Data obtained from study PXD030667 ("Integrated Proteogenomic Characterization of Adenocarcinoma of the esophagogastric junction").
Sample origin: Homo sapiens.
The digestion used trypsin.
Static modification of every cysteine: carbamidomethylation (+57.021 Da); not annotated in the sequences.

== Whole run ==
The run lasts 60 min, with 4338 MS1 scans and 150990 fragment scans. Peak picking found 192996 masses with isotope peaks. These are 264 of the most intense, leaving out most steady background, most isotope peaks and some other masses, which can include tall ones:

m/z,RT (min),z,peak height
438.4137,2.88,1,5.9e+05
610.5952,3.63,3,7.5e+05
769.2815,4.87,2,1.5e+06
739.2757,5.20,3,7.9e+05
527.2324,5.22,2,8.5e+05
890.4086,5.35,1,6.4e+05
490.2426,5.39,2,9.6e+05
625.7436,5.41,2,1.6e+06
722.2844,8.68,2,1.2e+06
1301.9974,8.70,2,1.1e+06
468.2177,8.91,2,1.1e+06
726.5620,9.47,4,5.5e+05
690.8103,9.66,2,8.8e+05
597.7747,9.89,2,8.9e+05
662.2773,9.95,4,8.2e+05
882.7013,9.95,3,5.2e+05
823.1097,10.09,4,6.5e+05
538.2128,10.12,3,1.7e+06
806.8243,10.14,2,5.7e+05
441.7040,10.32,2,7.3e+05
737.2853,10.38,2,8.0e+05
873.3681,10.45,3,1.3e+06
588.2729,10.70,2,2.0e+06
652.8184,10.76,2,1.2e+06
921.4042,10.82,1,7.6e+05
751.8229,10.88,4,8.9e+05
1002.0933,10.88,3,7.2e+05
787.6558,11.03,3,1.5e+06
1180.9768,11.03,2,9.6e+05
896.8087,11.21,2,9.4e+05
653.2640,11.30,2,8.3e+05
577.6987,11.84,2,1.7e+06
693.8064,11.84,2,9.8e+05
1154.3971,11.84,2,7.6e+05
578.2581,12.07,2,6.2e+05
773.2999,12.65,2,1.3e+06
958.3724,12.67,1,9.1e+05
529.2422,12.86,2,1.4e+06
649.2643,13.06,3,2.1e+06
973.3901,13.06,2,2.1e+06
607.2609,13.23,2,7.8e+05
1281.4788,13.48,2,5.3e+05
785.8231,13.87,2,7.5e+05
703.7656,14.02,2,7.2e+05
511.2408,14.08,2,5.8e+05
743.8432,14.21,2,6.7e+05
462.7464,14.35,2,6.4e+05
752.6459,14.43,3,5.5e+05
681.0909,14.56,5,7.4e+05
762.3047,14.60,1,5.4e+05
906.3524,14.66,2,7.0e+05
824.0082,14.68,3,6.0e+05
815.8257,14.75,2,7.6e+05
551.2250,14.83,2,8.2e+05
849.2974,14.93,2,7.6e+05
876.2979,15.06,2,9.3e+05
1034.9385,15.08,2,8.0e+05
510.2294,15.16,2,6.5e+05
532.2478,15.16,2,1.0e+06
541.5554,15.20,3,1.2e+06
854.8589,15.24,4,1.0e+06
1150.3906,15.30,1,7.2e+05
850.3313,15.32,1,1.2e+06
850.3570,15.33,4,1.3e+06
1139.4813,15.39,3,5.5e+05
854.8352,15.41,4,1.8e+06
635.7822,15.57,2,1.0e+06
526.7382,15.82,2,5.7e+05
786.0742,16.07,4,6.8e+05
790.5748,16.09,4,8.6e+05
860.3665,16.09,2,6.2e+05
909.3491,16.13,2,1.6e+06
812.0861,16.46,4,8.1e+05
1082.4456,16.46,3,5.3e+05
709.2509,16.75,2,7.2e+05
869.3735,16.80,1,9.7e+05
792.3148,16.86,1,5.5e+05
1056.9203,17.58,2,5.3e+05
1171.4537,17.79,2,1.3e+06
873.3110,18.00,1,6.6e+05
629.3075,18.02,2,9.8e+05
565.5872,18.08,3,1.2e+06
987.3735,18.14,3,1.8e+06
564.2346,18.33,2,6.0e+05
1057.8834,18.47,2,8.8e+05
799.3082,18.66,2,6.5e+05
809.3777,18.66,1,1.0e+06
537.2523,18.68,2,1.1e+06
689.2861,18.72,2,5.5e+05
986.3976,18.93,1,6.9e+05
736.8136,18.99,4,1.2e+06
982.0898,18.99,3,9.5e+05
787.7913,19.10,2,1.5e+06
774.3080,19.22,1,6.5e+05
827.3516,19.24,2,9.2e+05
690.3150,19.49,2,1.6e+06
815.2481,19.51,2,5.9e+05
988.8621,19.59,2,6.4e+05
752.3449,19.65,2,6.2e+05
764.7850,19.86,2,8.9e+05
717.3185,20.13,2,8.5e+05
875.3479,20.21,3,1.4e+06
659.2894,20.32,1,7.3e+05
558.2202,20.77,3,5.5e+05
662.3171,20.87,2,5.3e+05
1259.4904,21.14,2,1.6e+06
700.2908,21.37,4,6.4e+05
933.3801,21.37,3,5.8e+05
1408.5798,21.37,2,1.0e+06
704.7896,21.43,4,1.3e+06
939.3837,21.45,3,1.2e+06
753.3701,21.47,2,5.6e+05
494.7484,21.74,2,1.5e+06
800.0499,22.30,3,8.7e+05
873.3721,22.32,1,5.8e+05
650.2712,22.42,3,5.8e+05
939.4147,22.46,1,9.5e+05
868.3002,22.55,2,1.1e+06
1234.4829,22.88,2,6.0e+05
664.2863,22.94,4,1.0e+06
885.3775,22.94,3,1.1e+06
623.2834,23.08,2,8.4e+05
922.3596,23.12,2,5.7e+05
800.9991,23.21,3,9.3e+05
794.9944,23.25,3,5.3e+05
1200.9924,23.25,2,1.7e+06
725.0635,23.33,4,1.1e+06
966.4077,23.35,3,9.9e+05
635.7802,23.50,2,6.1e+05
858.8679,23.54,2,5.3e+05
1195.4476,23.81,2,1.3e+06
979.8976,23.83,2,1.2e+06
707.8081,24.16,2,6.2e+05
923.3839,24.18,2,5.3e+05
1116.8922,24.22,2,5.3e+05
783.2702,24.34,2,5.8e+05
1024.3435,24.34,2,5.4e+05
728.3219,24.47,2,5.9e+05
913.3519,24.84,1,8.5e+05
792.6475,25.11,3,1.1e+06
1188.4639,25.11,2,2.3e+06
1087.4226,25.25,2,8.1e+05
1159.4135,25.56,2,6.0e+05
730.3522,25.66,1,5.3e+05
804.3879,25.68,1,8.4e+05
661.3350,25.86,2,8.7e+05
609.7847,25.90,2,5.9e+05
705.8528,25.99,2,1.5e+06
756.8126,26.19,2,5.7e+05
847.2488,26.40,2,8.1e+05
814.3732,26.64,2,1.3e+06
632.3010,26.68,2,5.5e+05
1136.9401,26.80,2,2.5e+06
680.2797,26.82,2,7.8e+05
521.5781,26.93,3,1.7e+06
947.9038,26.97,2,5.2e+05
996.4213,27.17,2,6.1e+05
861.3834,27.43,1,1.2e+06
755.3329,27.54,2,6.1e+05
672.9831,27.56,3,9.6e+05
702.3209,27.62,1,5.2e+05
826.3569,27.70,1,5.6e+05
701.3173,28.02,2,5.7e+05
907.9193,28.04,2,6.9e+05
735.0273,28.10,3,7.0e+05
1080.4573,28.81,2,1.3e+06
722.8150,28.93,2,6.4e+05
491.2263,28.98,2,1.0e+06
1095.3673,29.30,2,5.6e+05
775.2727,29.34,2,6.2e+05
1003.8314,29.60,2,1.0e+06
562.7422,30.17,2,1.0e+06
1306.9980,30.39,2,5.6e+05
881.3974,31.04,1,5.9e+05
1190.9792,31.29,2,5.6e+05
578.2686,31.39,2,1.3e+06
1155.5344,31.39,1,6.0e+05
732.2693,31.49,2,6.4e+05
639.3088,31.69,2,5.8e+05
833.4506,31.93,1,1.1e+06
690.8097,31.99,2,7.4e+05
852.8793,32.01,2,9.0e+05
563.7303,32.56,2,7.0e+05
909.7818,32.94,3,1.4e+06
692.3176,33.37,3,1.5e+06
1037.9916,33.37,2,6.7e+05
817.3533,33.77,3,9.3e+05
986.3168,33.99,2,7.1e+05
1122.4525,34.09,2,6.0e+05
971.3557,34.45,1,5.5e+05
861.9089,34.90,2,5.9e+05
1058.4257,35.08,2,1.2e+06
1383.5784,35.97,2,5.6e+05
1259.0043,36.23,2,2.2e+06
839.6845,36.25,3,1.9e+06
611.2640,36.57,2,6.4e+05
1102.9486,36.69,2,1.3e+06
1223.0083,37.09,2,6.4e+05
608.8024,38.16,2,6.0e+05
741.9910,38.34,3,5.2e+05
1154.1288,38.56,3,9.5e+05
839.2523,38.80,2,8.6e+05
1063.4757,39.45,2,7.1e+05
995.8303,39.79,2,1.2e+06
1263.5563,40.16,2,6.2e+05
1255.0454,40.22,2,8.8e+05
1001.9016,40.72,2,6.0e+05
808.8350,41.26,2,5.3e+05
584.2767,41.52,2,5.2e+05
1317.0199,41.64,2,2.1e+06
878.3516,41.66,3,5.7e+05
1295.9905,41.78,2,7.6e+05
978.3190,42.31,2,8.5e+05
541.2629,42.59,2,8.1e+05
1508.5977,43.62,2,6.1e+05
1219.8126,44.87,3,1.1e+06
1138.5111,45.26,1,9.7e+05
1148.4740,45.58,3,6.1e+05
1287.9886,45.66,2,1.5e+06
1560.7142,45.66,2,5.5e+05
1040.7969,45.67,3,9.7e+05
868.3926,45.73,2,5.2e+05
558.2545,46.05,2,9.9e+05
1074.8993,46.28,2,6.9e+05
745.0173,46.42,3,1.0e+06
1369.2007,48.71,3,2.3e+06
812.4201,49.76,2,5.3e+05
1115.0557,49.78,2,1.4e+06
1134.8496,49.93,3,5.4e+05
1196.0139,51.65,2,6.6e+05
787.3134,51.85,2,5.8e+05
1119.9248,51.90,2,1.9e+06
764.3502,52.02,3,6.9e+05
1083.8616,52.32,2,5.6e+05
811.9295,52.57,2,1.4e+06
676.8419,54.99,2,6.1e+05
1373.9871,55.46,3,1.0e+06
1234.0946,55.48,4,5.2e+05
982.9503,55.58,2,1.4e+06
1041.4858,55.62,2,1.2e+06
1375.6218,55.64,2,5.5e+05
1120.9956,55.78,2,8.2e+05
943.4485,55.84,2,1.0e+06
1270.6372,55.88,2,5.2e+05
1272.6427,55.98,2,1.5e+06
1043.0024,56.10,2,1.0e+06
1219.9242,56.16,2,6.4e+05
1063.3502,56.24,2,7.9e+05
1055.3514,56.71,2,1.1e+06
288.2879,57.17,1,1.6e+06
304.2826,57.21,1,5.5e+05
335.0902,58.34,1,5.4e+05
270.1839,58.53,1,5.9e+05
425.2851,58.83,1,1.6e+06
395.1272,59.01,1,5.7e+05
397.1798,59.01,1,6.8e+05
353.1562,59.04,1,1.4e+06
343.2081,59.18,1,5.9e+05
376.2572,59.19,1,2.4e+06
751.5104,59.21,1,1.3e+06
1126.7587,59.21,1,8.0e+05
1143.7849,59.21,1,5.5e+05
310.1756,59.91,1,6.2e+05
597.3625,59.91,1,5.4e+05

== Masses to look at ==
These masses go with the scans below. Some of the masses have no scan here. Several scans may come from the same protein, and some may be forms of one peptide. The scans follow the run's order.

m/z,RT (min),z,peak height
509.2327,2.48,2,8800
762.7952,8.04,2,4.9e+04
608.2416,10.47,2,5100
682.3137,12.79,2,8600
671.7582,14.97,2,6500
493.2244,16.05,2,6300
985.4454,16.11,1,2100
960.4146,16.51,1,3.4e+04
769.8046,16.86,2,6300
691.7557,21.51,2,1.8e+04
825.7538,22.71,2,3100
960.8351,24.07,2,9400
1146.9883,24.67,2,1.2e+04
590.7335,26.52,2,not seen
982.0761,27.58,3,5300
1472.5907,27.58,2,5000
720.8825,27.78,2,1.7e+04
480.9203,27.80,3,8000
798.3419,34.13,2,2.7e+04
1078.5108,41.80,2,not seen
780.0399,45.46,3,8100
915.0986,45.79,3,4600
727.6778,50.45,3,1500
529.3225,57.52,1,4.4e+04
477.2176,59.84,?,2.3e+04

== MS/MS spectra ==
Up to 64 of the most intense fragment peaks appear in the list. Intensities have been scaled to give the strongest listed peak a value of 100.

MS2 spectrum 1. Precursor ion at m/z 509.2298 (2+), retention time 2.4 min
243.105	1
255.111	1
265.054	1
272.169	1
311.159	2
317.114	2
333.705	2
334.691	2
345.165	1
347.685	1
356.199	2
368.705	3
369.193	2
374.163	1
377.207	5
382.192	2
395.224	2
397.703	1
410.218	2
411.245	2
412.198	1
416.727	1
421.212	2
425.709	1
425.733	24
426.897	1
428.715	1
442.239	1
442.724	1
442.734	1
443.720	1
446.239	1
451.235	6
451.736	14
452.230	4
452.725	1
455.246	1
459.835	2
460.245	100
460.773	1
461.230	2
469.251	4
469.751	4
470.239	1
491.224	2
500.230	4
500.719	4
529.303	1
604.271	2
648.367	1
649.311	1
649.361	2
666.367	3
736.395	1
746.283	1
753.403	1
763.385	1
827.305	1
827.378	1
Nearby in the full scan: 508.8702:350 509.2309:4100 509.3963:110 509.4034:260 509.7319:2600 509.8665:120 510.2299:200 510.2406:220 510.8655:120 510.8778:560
Putative peptide: S[+79.9663]PSHTRPR
Confidence: probable
Could also be: none
Protein: Serine/arginine repetitive matrix protein 1 (SRRM1, Q8IYB3)
Explained peaks: b2 (265.054), y2 (272.169), y6^2 (377.207), y3-NH3 (411.245), y7-H2O^2 (416.727), y7^2 (425.733), precursor-H3PO4^2 (460.245), precursor-H2O^2 (500.230), precursor-NH3^2 (500.719), y5-H2O (648.367), y5-NH3 (649.361), y5 (666.367), y6-NH3 (736.395), b6 (746.283), y6 (753.403)

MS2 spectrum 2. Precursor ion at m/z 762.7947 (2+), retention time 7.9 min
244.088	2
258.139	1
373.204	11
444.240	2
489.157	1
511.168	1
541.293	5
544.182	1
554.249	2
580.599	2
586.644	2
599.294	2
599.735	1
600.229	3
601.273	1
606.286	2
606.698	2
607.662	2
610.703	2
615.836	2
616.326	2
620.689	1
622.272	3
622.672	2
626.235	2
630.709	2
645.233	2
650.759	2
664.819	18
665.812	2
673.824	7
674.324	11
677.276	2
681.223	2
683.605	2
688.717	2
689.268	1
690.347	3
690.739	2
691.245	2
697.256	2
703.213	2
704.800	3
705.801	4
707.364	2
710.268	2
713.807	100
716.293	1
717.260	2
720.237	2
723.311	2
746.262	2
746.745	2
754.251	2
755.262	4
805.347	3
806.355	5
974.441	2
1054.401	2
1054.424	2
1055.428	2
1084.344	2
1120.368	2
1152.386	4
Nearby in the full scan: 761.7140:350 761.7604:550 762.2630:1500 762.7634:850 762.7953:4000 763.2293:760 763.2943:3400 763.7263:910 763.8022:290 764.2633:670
Putative peptide: TKS[+79.9663]RS[+79.9663]PS[+79.9663]PAPEK
Confidence: unlikely
Could also be: T[+79.9663]KSRS[+79.9663]PS[+79.9663]PAPEK, unlikely; T[+79.9663]KS[+79.9663]RSPS[+79.9663]PAPEK, unlikely
Protein: Serine/arginine repetitive matrix protein 1 (SRRM1, Q8IYB3), if the peptide is right
Explained peaks for the leading candidate: y2-H2O (258.139), y3 (373.204), y4 (444.240), y5 (541.293), b5-H3PO4 (622.272), b11-NH3^2 (681.223), b5-NH3 (703.213), y7-H3PO4 (707.364), precursor-H3PO4^2 (713.807), b5 (720.237), y7 (805.347), b9-H3PO4 (1054.401), b9 (1152.386)

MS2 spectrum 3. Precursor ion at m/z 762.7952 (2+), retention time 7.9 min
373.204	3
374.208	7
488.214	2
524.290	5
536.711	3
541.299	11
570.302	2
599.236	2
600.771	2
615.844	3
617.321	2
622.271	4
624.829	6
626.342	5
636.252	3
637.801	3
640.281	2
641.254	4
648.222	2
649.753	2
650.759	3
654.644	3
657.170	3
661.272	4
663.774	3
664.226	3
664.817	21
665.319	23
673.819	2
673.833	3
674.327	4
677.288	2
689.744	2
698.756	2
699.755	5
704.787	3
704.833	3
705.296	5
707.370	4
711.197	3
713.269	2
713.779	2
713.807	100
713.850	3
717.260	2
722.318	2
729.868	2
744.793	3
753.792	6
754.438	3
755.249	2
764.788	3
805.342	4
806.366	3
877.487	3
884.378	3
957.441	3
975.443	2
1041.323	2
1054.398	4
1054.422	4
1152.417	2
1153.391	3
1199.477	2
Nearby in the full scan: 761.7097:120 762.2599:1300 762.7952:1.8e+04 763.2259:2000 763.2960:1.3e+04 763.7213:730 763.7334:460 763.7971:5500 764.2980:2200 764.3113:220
Putative peptide: TKS[+79.9663]RS[+79.9663]PS[+79.9663]PAPEK
Confidence: possible
Could also be: none
Protein: Serine/arginine repetitive matrix protein 1 (SRRM1, Q8IYB3), if the peptide is right
Explained peaks: y3 (373.204), y5 (541.299), y10-H3PO4^2 (599.236), b5-H3PO4 (622.271), y10^2 (648.222), b11^2 (689.744), y7-H3PO4 (707.370), precursor-H3PO4^2 (713.807), precursor-H2O^2 (753.792), y7 (805.342), b9-H3PO4 (1054.422)

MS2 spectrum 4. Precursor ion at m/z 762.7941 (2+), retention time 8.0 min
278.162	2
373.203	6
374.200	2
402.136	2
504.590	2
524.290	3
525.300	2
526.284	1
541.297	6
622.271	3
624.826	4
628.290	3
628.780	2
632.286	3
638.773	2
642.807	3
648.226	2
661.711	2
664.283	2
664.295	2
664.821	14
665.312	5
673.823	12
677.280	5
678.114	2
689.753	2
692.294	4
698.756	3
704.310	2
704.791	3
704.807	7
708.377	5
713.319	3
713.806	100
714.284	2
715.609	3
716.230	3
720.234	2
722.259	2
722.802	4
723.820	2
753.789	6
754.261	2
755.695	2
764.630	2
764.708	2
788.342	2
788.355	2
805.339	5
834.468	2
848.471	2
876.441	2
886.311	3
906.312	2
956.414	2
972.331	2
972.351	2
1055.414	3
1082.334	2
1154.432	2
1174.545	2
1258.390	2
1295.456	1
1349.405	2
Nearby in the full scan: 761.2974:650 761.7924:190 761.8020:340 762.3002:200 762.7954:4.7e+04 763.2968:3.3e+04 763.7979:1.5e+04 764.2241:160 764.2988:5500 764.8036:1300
Putative peptide: TKS[+79.9663]RS[+79.9663]PS[+79.9663]PAPEK
Confidence: possible
Could also be: none
Protein: Serine/arginine repetitive matrix protein 1 (SRRM1, Q8IYB3), if the peptide is right
Explained peaks: y3 (373.203), y5 (541.297), b5-H3PO4 (622.271), y10^2 (648.226), b11^2 (689.753), precursor-H3PO4^2 (713.806), b5 (720.234), precursor-H2O^2 (753.789), y7 (805.339), b7-H3PO4 (886.311), y8 (972.351), y10 (1295.456)

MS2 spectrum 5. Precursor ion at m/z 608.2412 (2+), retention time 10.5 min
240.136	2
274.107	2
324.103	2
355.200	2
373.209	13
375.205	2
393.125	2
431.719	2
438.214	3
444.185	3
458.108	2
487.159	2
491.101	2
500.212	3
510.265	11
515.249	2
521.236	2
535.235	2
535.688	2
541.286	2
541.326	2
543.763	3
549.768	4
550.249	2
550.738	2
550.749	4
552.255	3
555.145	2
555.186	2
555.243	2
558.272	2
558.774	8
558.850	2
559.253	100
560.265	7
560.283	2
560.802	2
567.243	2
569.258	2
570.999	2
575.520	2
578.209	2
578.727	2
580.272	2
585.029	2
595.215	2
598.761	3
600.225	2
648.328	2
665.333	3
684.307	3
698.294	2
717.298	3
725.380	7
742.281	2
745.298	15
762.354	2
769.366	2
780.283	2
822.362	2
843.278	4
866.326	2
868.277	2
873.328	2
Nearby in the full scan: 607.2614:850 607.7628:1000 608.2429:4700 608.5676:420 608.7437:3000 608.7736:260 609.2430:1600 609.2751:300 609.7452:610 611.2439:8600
Putative peptide: S[+79.9663]RS[+79.9663]PSPAPEK
Confidence: probable
Could also be: none
Protein: Serine/arginine repetitive matrix protein 1 (SRRM1, Q8IYB3)
Explained peaks: b2 (324.103), y3-H2O (355.200), y3 (373.209), b3-H3PO4 (393.125), b3 (491.101), precursor-H3PO4^2 (559.253), y7 (725.380), b7-H3PO4 (745.298), b7 (843.278)

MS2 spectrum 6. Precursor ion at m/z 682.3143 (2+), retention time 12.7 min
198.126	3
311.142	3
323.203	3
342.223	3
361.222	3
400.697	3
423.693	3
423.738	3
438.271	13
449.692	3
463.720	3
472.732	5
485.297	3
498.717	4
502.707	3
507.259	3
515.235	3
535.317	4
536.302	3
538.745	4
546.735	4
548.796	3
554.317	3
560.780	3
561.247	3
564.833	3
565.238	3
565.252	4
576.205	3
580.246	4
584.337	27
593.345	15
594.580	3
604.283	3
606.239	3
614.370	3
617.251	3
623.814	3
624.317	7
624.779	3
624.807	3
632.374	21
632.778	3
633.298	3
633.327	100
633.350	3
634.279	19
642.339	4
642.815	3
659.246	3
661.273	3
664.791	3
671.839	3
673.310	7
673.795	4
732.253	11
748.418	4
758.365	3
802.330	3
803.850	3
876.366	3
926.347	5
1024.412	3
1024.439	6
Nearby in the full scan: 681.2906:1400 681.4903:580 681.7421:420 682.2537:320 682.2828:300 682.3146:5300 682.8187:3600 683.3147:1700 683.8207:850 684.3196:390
Putative peptide: RRT[+79.9663]AS[+79.9663]PPPPPK
Confidence: probable
Could also be: none
Protein: Serine/arginine repetitive matrix protein 1 (SRRM1, Q8IYB3)
Explained peaks: y3-H2O (323.203), y4 (438.271), y5 (535.317), b4 (565.252), y6 (632.374), precursor-H3PO4^2 (633.327), b5-H3PO4 (634.279), precursor-H2O^2 (673.310), precursor-NH3^2 (673.795), b5 (732.253), b7 (926.347)

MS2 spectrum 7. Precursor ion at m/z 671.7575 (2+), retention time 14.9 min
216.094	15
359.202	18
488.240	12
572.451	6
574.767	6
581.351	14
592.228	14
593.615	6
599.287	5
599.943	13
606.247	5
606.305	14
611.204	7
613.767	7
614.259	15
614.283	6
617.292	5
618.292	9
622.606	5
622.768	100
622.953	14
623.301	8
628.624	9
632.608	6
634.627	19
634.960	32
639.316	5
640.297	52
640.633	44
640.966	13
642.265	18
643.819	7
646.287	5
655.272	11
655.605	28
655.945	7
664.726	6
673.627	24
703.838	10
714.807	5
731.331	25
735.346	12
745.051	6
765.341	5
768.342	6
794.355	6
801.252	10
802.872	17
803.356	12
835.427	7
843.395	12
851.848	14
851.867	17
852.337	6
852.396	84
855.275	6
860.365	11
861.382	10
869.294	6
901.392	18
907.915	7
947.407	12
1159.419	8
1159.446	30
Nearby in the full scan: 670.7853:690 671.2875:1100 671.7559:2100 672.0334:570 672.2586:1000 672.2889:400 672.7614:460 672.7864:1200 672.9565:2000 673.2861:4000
Putative peptide: LS[+79.9663]DSENEEPSR
Confidence: probable
Could also be: LSDS[+79.9663]ENEEPSR, unlikely
Protein: E3 ubiquitin-protein ligase RNF169 (RNF169, Q8NCN4)
Explained peaks for the leading candidate: y3 (359.202), y4 (488.240), y5-H2O (599.287), y5 (617.292), precursor-H3PO4^2 (622.768), y6 (731.331), b7 (855.275), y7 (860.365), y8 (947.407)

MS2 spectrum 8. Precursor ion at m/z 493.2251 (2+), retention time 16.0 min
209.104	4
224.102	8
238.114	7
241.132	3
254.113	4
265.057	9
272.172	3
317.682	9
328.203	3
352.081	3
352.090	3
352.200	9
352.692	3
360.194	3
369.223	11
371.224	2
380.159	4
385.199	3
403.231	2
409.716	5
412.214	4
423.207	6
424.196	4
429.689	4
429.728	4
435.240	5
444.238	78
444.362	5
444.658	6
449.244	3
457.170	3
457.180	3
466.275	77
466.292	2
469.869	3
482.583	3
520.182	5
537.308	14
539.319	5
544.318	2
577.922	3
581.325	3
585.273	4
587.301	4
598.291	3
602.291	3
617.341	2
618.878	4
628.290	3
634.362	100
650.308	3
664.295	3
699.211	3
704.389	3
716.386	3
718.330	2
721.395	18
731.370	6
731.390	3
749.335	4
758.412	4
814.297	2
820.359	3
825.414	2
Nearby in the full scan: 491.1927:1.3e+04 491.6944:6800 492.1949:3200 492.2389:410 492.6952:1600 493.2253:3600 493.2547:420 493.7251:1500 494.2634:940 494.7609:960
Putative peptide: S[+79.9663]PSPAPPPR
Confidence: confident
Could also be: none
Protein: Serine/arginine repetitive matrix protein 1 (SRRM1, Q8IYB3)
Explained peaks: b3-H3PO4 (254.113), b2 (265.057), y2 (272.172), y6^2 (317.682), b3 (352.090), y3-NH3 (352.200), y7-NH3^2 (352.692), y3 (369.223), precursor-H3PO4^2 (444.238), y4-NH3 (449.244), y4 (466.275), b5 (520.182), y5 (537.308), y6-NH3 (617.341), y6 (634.362), y7 (721.395)

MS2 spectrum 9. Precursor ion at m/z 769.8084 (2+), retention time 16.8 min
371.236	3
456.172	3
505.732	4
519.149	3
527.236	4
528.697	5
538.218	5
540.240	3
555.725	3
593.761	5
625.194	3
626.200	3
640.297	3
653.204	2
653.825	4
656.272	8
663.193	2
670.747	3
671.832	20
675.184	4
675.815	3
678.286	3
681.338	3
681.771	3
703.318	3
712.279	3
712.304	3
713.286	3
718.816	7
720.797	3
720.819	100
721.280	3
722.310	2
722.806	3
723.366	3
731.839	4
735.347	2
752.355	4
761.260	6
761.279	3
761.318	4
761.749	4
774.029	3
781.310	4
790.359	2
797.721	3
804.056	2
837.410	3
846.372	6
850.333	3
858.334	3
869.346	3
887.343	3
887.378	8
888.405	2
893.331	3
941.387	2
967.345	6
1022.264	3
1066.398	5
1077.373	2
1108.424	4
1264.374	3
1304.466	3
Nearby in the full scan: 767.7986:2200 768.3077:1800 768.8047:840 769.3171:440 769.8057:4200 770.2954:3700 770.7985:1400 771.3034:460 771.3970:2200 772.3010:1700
Putative peptide: RTLS[+79.9663]NES[+79.9663]EESVK
Confidence: probable
Could also be: RT[+79.9663]LSNES[+79.9663]EESVK, unlikely
Protein: Lysine-specific demethylase 2B (KDM2B, Q8NHM5)
Explained peaks for the leading candidate: b3 (371.236), precursor-H3PO4^2 (720.819), b6 (781.310), b7-H3PO4 (850.333), y7 (887.343), b8 (1077.373), b9-H3PO4 (1108.424)

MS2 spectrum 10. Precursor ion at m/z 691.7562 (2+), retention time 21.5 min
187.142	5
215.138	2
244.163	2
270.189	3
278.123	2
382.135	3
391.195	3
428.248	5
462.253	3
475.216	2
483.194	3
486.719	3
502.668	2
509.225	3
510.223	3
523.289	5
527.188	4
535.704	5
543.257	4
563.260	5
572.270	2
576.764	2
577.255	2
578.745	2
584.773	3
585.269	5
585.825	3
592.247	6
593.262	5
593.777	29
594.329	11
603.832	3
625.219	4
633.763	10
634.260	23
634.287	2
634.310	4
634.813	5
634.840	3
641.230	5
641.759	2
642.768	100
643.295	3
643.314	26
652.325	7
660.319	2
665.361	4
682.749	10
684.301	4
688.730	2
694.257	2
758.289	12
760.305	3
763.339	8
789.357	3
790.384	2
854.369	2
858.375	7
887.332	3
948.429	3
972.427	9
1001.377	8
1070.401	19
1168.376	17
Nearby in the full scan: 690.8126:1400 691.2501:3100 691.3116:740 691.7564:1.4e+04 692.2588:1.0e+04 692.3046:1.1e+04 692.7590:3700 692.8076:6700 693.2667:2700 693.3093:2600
Compared with scan 9, the neutral mass is about 156.10 Da lighter. Shared peaks include that scan's y7. Moved by the same mass: that scan's b3 to 215.138 (b2 here), b6 to 625.219 (b5 here).
Putative peptide: TLS[+79.9663]NES[+79.9663]EESVK
Confidence: probable
Could also be: TLS[+79.9663]NESEES[+79.9663]VK, unlikely
Protein: Lysine-specific demethylase 2B (KDM2B, Q8NHM5)
Explained peaks for the leading candidate: a2 (187.142), b2 (215.138), b3 (382.135), y4 (462.253), y9-H3PO4^2 (535.704), y10-H3PO4^2 (592.247), b5 (625.219), y10^2 (641.230), precursor-H3PO4^2 (642.768), y6-H3PO4 (660.319), precursor-H2O^2 (682.749), y6 (758.289), y7-H3PO4 (789.357), y7 (887.332), y8 (1001.377), y9-H3PO4 (1070.401), y9 (1168.376)

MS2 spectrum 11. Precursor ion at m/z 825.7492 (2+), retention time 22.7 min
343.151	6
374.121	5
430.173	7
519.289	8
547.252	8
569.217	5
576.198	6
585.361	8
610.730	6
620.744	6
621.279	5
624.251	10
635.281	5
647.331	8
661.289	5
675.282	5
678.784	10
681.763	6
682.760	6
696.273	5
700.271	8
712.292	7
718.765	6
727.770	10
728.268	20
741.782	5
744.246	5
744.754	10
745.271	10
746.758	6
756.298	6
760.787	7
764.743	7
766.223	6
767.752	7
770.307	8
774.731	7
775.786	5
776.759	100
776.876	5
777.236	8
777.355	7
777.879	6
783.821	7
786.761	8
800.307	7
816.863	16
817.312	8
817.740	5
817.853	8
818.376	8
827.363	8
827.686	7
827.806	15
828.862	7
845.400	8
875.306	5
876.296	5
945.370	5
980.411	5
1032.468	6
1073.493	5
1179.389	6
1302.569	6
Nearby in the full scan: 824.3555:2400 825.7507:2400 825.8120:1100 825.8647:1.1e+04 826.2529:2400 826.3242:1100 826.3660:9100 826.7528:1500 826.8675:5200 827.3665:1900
Putative peptide: M[+15.9949]S[+79.9663]S[+79.9663]PET[+79.9663]DEEIEK
Confidence: possible
Could also be: none
Protein: BRCA1-A complex subunit Abraxas 1 (ABRAXAS1, Q6UWZ7), if the peptide is right
Explained peaks: internal-DEE (374.121), y5 (647.331), precursor-H3PO4^2 (776.759), y7-H3PO4 (845.400)

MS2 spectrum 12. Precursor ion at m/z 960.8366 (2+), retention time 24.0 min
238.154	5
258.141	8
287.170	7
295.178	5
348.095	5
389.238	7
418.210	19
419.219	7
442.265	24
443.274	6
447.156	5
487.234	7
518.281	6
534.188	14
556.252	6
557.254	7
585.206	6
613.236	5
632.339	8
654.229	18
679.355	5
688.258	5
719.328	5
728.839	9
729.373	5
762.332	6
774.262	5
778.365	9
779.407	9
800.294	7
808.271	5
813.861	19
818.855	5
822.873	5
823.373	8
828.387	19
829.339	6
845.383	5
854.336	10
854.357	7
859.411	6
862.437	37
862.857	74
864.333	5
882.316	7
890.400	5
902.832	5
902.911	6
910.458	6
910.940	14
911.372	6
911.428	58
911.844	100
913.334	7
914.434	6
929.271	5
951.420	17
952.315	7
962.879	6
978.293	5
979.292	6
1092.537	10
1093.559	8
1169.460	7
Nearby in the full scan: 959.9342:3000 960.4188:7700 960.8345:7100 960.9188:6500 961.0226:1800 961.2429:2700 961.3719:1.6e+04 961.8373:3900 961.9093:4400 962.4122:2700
Putative peptide: ASKMS[+79.9663]S[+79.9663]PET[+79.9663]DEEIEK
Confidence: confident
Could also be: none
Protein: BRCA1-A complex subunit Abraxas 1 (ABRAXAS1, Q6UWZ7)
Explained peaks: y2-H2O (258.141), b3 (287.170), y3 (389.238), b4 (418.210), b5-H3PO4 (487.234), y4 (518.281), b5 (585.206), b6-H3PO4 (654.229), b13-H3PO4^2 (774.262), y7-H3PO4 (845.383), precursor-H3PO4^2 (911.844), precursor-NH3^2 (952.315), b8 (978.293), b8 iso1 (979.292), y9 (1169.460)

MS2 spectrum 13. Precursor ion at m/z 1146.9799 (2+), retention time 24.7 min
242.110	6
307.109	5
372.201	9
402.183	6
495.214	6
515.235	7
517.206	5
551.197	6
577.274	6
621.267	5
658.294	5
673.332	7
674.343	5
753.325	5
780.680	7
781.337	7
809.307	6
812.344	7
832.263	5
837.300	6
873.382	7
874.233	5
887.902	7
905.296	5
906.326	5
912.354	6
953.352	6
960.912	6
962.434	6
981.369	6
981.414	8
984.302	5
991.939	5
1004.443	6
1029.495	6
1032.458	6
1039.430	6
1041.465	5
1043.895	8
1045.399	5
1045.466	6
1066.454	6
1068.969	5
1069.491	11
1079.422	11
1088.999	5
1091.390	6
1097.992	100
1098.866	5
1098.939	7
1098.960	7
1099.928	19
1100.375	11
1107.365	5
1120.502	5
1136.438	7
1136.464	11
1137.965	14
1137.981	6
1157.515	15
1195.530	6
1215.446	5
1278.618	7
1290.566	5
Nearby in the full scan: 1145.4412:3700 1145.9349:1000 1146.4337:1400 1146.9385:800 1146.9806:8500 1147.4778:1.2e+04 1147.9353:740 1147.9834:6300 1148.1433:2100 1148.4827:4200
Putative peptide: SQRPS[+79.9663]LEEEPEEEPGEGGTR
Confidence: possible
Could also be: S[+79.9663]QRPSLEEEPEEEPGEGGTR, unlikely
Protein: Protein phosphatase 1 regulatory subunit 3E (PPP1R3E, Q9H7J1), if the peptide is right
Explained peaks for the leading candidate: b3 (372.201), y7 (673.332), y18^2 (1039.430), precursor-H3PO4^2 (1097.992), b9 (1136.464), precursor-H2O^2 (1137.981), y11 (1157.515)

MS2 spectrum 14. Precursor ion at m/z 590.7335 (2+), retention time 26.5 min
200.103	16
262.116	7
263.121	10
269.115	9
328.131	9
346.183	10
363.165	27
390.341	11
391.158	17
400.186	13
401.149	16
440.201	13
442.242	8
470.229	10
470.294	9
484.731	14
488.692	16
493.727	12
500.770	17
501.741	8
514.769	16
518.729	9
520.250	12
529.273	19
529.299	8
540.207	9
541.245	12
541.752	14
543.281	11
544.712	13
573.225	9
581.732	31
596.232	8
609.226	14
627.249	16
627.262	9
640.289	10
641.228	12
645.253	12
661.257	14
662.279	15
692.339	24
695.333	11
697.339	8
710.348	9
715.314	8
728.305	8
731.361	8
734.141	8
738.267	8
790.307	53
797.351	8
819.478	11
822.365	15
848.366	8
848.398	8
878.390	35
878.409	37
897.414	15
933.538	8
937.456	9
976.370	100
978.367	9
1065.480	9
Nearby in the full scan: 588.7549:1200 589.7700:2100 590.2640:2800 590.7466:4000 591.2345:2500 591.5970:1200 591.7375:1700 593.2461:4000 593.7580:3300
Putative peptide: GFGEYSRS[+79.9663]PT
Confidence: possible
Could also be: GFGEYSRSPT[+79.9663], possible
Protein: BRCA1-A complex subunit Abraxas 1 (ABRAXAS1, Q6UWZ7)
Explained peaks for the leading candidate: b3 (262.116), a4 (363.165), b4 (391.158), y4-H3PO4 (442.242), y8^2 (488.692), y5-H3PO4 (529.273), y4 (540.207), precursor-H2O^2 (581.732), y5 (627.249), y6-H3PO4 (692.339), y6 (790.307), b7 (797.351), y8-H3PO4 (878.390), y8 (976.370)

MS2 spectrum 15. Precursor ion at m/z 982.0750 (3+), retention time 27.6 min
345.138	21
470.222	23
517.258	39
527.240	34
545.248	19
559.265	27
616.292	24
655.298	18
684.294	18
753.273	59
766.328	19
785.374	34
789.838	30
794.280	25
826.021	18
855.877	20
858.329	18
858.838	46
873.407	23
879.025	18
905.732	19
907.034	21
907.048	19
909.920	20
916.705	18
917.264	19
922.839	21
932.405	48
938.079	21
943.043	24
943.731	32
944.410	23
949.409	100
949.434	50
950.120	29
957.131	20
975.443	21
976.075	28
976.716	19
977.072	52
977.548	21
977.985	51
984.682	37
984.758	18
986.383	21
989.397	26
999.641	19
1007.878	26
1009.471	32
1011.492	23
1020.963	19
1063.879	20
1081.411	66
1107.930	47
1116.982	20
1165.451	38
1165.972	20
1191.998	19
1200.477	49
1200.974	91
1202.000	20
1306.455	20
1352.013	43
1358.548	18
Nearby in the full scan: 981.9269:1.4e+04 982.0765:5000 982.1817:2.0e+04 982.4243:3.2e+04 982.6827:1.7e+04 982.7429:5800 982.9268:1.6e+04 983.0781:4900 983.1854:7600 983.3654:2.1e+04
Putative peptide: TENSLANENQQPIKS[+79.9663]EPES[+79.9663]EGEEPK
Confidence: probable
Could also be: none
Protein: Lysine-specific demethylase 2B (KDM2B, Q8NHM5)
Explained peaks: b3 (345.138), a5 (517.258), b5-H2O (527.240), b5 (545.248), y5 (559.265), b6 (616.292), y12^2 (753.273), y14^2 (858.329), b16^2 (932.405), precursor-H3PO4^3 (949.409), precursor-H2O^3 (976.075), y16^2 (986.383), y9 (1081.411), y18^2 (1107.930), y20^2 (1200.477), y20^2 iso1 (1200.974)

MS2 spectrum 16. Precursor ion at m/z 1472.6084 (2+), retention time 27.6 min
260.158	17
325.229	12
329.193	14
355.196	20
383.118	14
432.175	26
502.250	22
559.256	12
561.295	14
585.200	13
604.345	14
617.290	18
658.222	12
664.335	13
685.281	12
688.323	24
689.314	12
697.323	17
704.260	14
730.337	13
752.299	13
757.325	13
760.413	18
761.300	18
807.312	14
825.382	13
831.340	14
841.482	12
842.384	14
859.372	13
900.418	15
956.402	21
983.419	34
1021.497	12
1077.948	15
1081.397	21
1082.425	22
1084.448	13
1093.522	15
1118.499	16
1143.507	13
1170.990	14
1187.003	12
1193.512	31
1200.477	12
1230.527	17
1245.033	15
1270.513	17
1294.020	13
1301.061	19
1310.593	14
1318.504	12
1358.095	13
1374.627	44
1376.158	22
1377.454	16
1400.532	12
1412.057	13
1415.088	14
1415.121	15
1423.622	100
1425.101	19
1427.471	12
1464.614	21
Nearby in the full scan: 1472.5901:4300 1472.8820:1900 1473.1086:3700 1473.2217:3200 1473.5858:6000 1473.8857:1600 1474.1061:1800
Putative peptide: TENSLANENQQPIKS[+79.9663]EPES[+79.9663]EGEEPK
Confidence: probable
Could also be: none
Protein: Lysine-specific demethylase 2B (KDM2B, Q8NHM5)
Explained peaks: y3-H2O (355.196), b4 (432.175), y4 (502.250), y6 (688.323), b7 (730.337), y7-H3PO4 (757.325), b8 (859.372), b9-NH3 (956.402), y9-H3PO4 (983.419), y9 (1081.397), b10-NH3 (1084.448), y20^2 (1200.477), y11 (1377.454), precursor-H3PO4^2 (1423.622)

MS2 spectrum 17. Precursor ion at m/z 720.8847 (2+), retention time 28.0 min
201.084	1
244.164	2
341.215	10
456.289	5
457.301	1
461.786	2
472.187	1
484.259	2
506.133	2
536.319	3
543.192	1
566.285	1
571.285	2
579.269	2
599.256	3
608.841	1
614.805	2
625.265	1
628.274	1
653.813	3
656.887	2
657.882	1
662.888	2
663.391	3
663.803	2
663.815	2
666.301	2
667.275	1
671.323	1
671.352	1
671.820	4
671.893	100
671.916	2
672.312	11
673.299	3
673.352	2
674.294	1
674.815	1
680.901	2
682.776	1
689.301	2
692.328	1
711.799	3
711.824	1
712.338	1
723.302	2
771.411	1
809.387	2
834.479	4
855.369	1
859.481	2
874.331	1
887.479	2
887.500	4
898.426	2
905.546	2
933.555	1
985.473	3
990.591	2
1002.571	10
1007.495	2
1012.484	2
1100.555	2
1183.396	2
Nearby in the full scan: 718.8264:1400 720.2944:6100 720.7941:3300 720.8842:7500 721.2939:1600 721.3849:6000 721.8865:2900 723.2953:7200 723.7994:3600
Putative peptide: VISRPPPSVS[+79.9663]PPK
Confidence: confident
Could also be: none
Protein: Lysine-specific demethylase 2B (KDM2B, Q8NHM5)
Explained peaks: y2 (244.164), y3 (341.215), b4 (456.289), b5-NH3 (536.319), y10^2 (571.285), y11^2 (614.805), y12^2 (671.352), precursor-H3PO4^2 (671.893), b8 (834.479), y9-H3PO4 (887.500), a9 (905.546), b9 (933.555), y9 (985.473), b10-H3PO4 (1002.571), b10 (1100.555)

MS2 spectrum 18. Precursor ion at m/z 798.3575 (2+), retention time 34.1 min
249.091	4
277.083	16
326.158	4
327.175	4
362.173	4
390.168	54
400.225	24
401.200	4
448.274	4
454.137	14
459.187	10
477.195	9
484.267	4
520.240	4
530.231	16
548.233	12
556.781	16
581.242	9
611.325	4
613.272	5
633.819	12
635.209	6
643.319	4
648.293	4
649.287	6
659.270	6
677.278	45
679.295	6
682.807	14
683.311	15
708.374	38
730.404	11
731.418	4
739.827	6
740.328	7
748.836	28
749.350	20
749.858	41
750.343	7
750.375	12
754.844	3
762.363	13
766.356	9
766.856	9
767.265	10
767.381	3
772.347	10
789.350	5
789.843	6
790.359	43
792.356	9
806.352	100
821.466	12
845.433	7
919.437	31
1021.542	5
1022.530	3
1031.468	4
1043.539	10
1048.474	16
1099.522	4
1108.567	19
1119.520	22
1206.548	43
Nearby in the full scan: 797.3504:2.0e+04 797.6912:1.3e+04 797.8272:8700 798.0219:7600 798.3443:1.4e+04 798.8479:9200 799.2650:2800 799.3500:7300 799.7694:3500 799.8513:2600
Putative peptide: M[+15.9949]EISAELPQT[+79.9663]PQR
Confidence: confident
Could also be: none
Protein: E3 ubiquitin-protein ligase UBR1 (UBR1, Q8IWV7)
Explained peaks: a2 (249.091), b2 (277.083), a3 (362.173), b3 (390.168), y3 (400.225), internal-EISA (401.200), b4-H2O (459.187), b4 (477.195), a5 (520.240), b5-H2O (530.231), b5 (548.233), y4 (581.242), y5-H3PO4 (611.325), a6 (649.287), b6-H2O (659.270), b6 (677.278), y6-H3PO4 (708.374), a7 (762.363), precursor-CH4SO^2 (766.356), precursor-CH4SO^2 iso1 (766.856), b7-H2O (772.347), precursor-H2O^2 (789.350), precursor-NH3^2 (789.843), b7 (790.359), y6 (806.352), y7-H3PO4 (821.466), y7 (919.437), y9-H3PO4 (1021.542), y8-NH3 (1031.468), y8 (1048.474), y10-H3PO4 (1108.567), y9 (1119.520), y10 (1206.548)

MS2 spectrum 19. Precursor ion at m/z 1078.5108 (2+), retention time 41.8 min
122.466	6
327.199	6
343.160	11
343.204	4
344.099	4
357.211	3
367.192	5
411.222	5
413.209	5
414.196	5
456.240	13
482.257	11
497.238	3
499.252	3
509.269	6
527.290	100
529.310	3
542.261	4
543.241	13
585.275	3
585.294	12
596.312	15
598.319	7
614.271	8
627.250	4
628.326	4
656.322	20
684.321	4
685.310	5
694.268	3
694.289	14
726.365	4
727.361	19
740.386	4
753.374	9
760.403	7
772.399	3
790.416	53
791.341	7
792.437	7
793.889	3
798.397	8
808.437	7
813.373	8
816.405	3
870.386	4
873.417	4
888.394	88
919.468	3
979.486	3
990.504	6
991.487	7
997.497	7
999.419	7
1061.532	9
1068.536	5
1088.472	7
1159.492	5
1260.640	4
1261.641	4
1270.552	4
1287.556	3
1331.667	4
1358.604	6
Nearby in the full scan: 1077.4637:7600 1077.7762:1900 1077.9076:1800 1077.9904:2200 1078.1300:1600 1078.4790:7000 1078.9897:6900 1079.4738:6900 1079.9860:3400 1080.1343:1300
Putative peptide: ALAAEAEAAAQAAEPPS[+79.9663]PPASR
Confidence: confident
Could also be: none
Protein: Protein Shroom1 (SHROOM1, Q2M3G4)
Explained peaks: b4 (327.199), internal-AAEA (343.160), y4-NH3 (413.209), b5 (456.240), b6-H2O (509.269), b6 (527.290), y6-H3PO4 (596.312), internal-PPS[+79.9663]PPA (627.250), a7 (628.326), b7 (656.322), y6 (694.289), b8 (727.361), y8-H3PO4 (790.416), y7 (791.341), b9 (798.397), y8-H2O (870.386), y8 (888.394), y9-H3PO4 (919.468), b11-H2O (979.486), y10-H3PO4 (990.504), b11 (997.497), y9-H2O (999.419), y11-H3PO4 (1061.532), b12 (1068.536), y10 (1088.472), y11 (1159.492), y13-H3PO4 (1260.640), y13-H3PO4 iso1 (1261.641), y12-NH3 (1270.552), y12 (1287.556), y14-H3PO4 (1331.667), y13 (1358.604)

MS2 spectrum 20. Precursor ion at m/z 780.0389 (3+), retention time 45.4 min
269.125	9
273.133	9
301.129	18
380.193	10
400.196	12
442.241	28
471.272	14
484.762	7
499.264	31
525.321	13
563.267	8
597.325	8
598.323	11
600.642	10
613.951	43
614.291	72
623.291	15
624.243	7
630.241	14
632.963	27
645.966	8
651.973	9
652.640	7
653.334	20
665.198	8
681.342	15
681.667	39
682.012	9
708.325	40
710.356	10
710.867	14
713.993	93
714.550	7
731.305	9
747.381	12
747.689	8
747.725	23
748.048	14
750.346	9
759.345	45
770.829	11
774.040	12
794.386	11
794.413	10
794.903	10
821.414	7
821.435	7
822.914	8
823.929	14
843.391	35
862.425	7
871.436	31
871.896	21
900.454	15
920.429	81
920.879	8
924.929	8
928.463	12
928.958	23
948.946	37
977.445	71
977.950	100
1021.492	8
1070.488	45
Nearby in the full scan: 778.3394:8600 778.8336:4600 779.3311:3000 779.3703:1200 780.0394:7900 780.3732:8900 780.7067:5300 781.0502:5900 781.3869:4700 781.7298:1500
Putative peptide: VVWGGPGPAPPDAALCTS[+79.9663]PRPR
Confidence: probable
Could also be: none
Protein: Protein Shroom1 (SHROOM1, Q2M3G4)
Explained peaks: internal-GGPG (269.125), internal-WGG (301.129), internal-VWGG (400.196), b4 (442.241), a5 (471.272), y8-H3PO4^2 (484.762), b5 (499.264), y4 (525.321), b7 (653.334), y13-H3PO4^2 (710.356), y20^3 (713.993), precursor-H3PO4^3 (747.381), y13-H2O^2 (750.346), y13^2 (759.345), precursor-H2O^3 (774.040), y15-H3PO4^2 (794.413), b9 (821.435), y16-H3PO4^2 (822.914), y15^2 (843.391), y17-H3PO4^2 (871.436), y16^2 (871.896), b10-H2O (900.454), y17^2 (920.429), y19-H3PO4^2 (928.463), y19-H3PO4^2 iso1 (928.958), y18^2 (948.946), y19^2 (977.445), y19^2 iso1 (977.950), y20-H3PO4^2 (1021.492), y20^2 (1070.488)

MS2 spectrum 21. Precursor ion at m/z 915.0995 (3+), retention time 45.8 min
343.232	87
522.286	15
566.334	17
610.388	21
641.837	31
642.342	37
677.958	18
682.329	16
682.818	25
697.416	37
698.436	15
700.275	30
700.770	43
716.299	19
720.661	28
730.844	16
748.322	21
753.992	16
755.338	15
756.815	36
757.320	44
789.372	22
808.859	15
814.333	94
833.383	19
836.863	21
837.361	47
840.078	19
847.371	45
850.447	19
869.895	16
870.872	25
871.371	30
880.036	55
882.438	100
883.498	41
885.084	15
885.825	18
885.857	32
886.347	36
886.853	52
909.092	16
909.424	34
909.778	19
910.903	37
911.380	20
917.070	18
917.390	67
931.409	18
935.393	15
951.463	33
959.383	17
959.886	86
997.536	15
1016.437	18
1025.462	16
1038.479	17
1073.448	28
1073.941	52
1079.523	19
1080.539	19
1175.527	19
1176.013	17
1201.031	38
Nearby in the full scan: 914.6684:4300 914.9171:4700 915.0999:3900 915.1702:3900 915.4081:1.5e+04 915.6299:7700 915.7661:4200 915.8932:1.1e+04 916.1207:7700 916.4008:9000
Putative peptide: KPPAPPS[+79.9663]PVQSQS[+79.9663]PSTNWSPAVPVK
Confidence: likely
Could also be: KPPAPPS[+79.9663]PVQS[+79.9663]QSPSTNWSPAVPVK, unlikely
Protein: Serine/arginine repetitive matrix protein 1 (SRRM1, Q8IYB3)
Explained peaks for the leading candidate: y3 (343.232), y6 (610.388), y12^2 (641.837), y12^2 iso1 (642.342), b13-H3PO4^2 (682.329), y7 (697.416), b14-H3PO4^2 (730.844), b7 (755.338), y14^2 (789.372), b15-H2O^2 (814.333), precursor-H3PO4^3 (882.438), y8 (883.498), precursor-H2O^3 (909.092), precursor-NH3^3 (909.424), b9 (951.463), y9 (997.536), b10 (1079.523), y21^2 (1175.527), b22^2 (1201.031)

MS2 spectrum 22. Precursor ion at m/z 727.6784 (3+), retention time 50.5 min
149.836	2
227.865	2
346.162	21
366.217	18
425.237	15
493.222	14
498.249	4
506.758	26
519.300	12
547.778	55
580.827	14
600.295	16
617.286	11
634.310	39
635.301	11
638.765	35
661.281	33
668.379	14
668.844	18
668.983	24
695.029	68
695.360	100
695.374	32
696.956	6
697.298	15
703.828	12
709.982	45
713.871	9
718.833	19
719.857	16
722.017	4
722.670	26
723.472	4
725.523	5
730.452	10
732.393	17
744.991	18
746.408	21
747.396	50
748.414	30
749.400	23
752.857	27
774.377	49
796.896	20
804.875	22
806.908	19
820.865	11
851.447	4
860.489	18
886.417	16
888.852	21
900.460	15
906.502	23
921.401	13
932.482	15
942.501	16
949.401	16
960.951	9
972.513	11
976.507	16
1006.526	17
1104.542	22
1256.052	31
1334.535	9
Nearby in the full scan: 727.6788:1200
Putative peptide: KY[+79.9663]SIFTEKDEILSDVASR
Confidence: possible
Could also be: KYS[+79.9663]IFTEKDEILSDVASR, unlikely; KYSIFT[+79.9663]EKDEILSDVASR, unlikely
Protein: Cysteine protease ATG4B (ATG4B, Q9Y4P1)
Explained peaks for the leading candidate: y6-NH3 (617.286), y6 (634.310), b10^2 (661.281), precursor-H3PO4^3 (695.029), precursor-H3PO4^3 iso1 (695.360), precursor-NH3^3 (722.017), y7 (747.396), b12^2 (774.377), y14-NH3^2 (796.896), y8 (860.489), a7 (921.401), b7 (949.401), y9-NH3 (972.513), y10 (1104.542)

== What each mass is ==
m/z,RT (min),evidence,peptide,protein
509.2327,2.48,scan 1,S[+79.9663]PSHTRPR,SRRM1
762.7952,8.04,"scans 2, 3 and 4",TKS[+79.9663]RS[+79.9663]PS[+79.9663]PAPEK (uncertain),"SRRM1, if the peptide is right"
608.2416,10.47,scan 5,S[+79.9663]RS[+79.9663]PSPAPEK,SRRM1
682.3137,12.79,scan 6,RRT[+79.9663]AS[+79.9663]PPPPPK,SRRM1
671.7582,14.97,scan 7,LS[+79.9663]DSENEEPSR (site uncertain),RNF169
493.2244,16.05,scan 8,S[+79.9663]PSPAPPPR,SRRM1
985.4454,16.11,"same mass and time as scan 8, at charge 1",S[+79.9663]PSPAPPPR,SRRM1
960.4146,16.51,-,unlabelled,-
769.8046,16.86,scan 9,RTLS[+79.9663]NES[+79.9663]EESVK (site uncertain),KDM2B
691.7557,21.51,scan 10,TLS[+79.9663]NES[+79.9663]EESVK (site uncertain),KDM2B
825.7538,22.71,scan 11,M[+15.9949]S[+79.9663]S[+79.9663]PET[+79.9663]DEEIEK (uncertain),"ABRAXAS1, if the peptide is right"
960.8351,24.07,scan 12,ASKMS[+79.9663]S[+79.9663]PET[+79.9663]DEEIEK,ABRAXAS1
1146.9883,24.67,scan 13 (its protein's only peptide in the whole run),SQRPS[+79.9663]LEEEPEEEPGEGGTR (only a guess),"PPP1R3E, if the peptide is right (rests on one peptide)"
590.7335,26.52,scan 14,GFGEYSRS[+79.9663]PT (site uncertain),ABRAXAS1
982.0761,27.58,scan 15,TENSLANENQQPIKS[+79.9663]EPES[+79.9663]EGEEPK,KDM2B
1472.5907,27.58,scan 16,TENSLANENQQPIKS[+79.9663]EPES[+79.9663]EGEEPK,KDM2B
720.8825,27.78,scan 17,VISRPPPSVS[+79.9663]PPK,KDM2B
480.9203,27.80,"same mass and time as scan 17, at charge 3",VISRPPPSVS[+79.9663]PPK,KDM2B
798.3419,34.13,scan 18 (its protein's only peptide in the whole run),M[+15.9949]EISAELPQT[+79.9663]PQR,UBR1 (rests on one peptide)
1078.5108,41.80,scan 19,ALAAEAEAAAQAAEPPS[+79.9663]PPASR,SHROOM1
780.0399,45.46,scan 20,VVWGGPGPAPPDAALCTS[+79.9663]PRPR,SHROOM1
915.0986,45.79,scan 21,KPPAPPS[+79.9663]PVQSQS[+79.9663]PSTNWSPAVPVK (site uncertain),SRRM1
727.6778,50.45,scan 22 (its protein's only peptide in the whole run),KY[+79.9663]SIFTEKDEILSDVASR (site uncertain),ATG4B (rests on one peptide)
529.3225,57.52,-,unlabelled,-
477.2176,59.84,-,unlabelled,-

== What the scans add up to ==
- Scans 1, 5, 6, 8 and 21: 5 peptides of Serine/arginine repetitive matrix protein 1 (SRRM1, Q8IYB3). These scans cover residues 207-216, 292-299, 560-568, 612-622 and 763-787 of its 904 residues. Scans 2, 3 and 4 may belong here too.
- Scans 9, 10, 15, 16 and 17: 4 peptides of Lysine-specific demethylase 2B (KDM2B, Q8NHM5). These scans cover residues 471-482, 961-985 and 1022-1034 of its 1336 residues.
- Scans 12 and 14: 2 peptides of BRCA1-A complex subunit Abraxas 1 (ABRAXAS1, Q6UWZ7). These scans cover residues 382-396 and 399-408 of its 409 residues. Scan 11 may belong here too.
- Scans 19 and 20: 2 peptides of Protein Shroom1 (SHROOM1, Q2M3G4). These scans cover residues 65-86 and 117-138 of its 852 residues.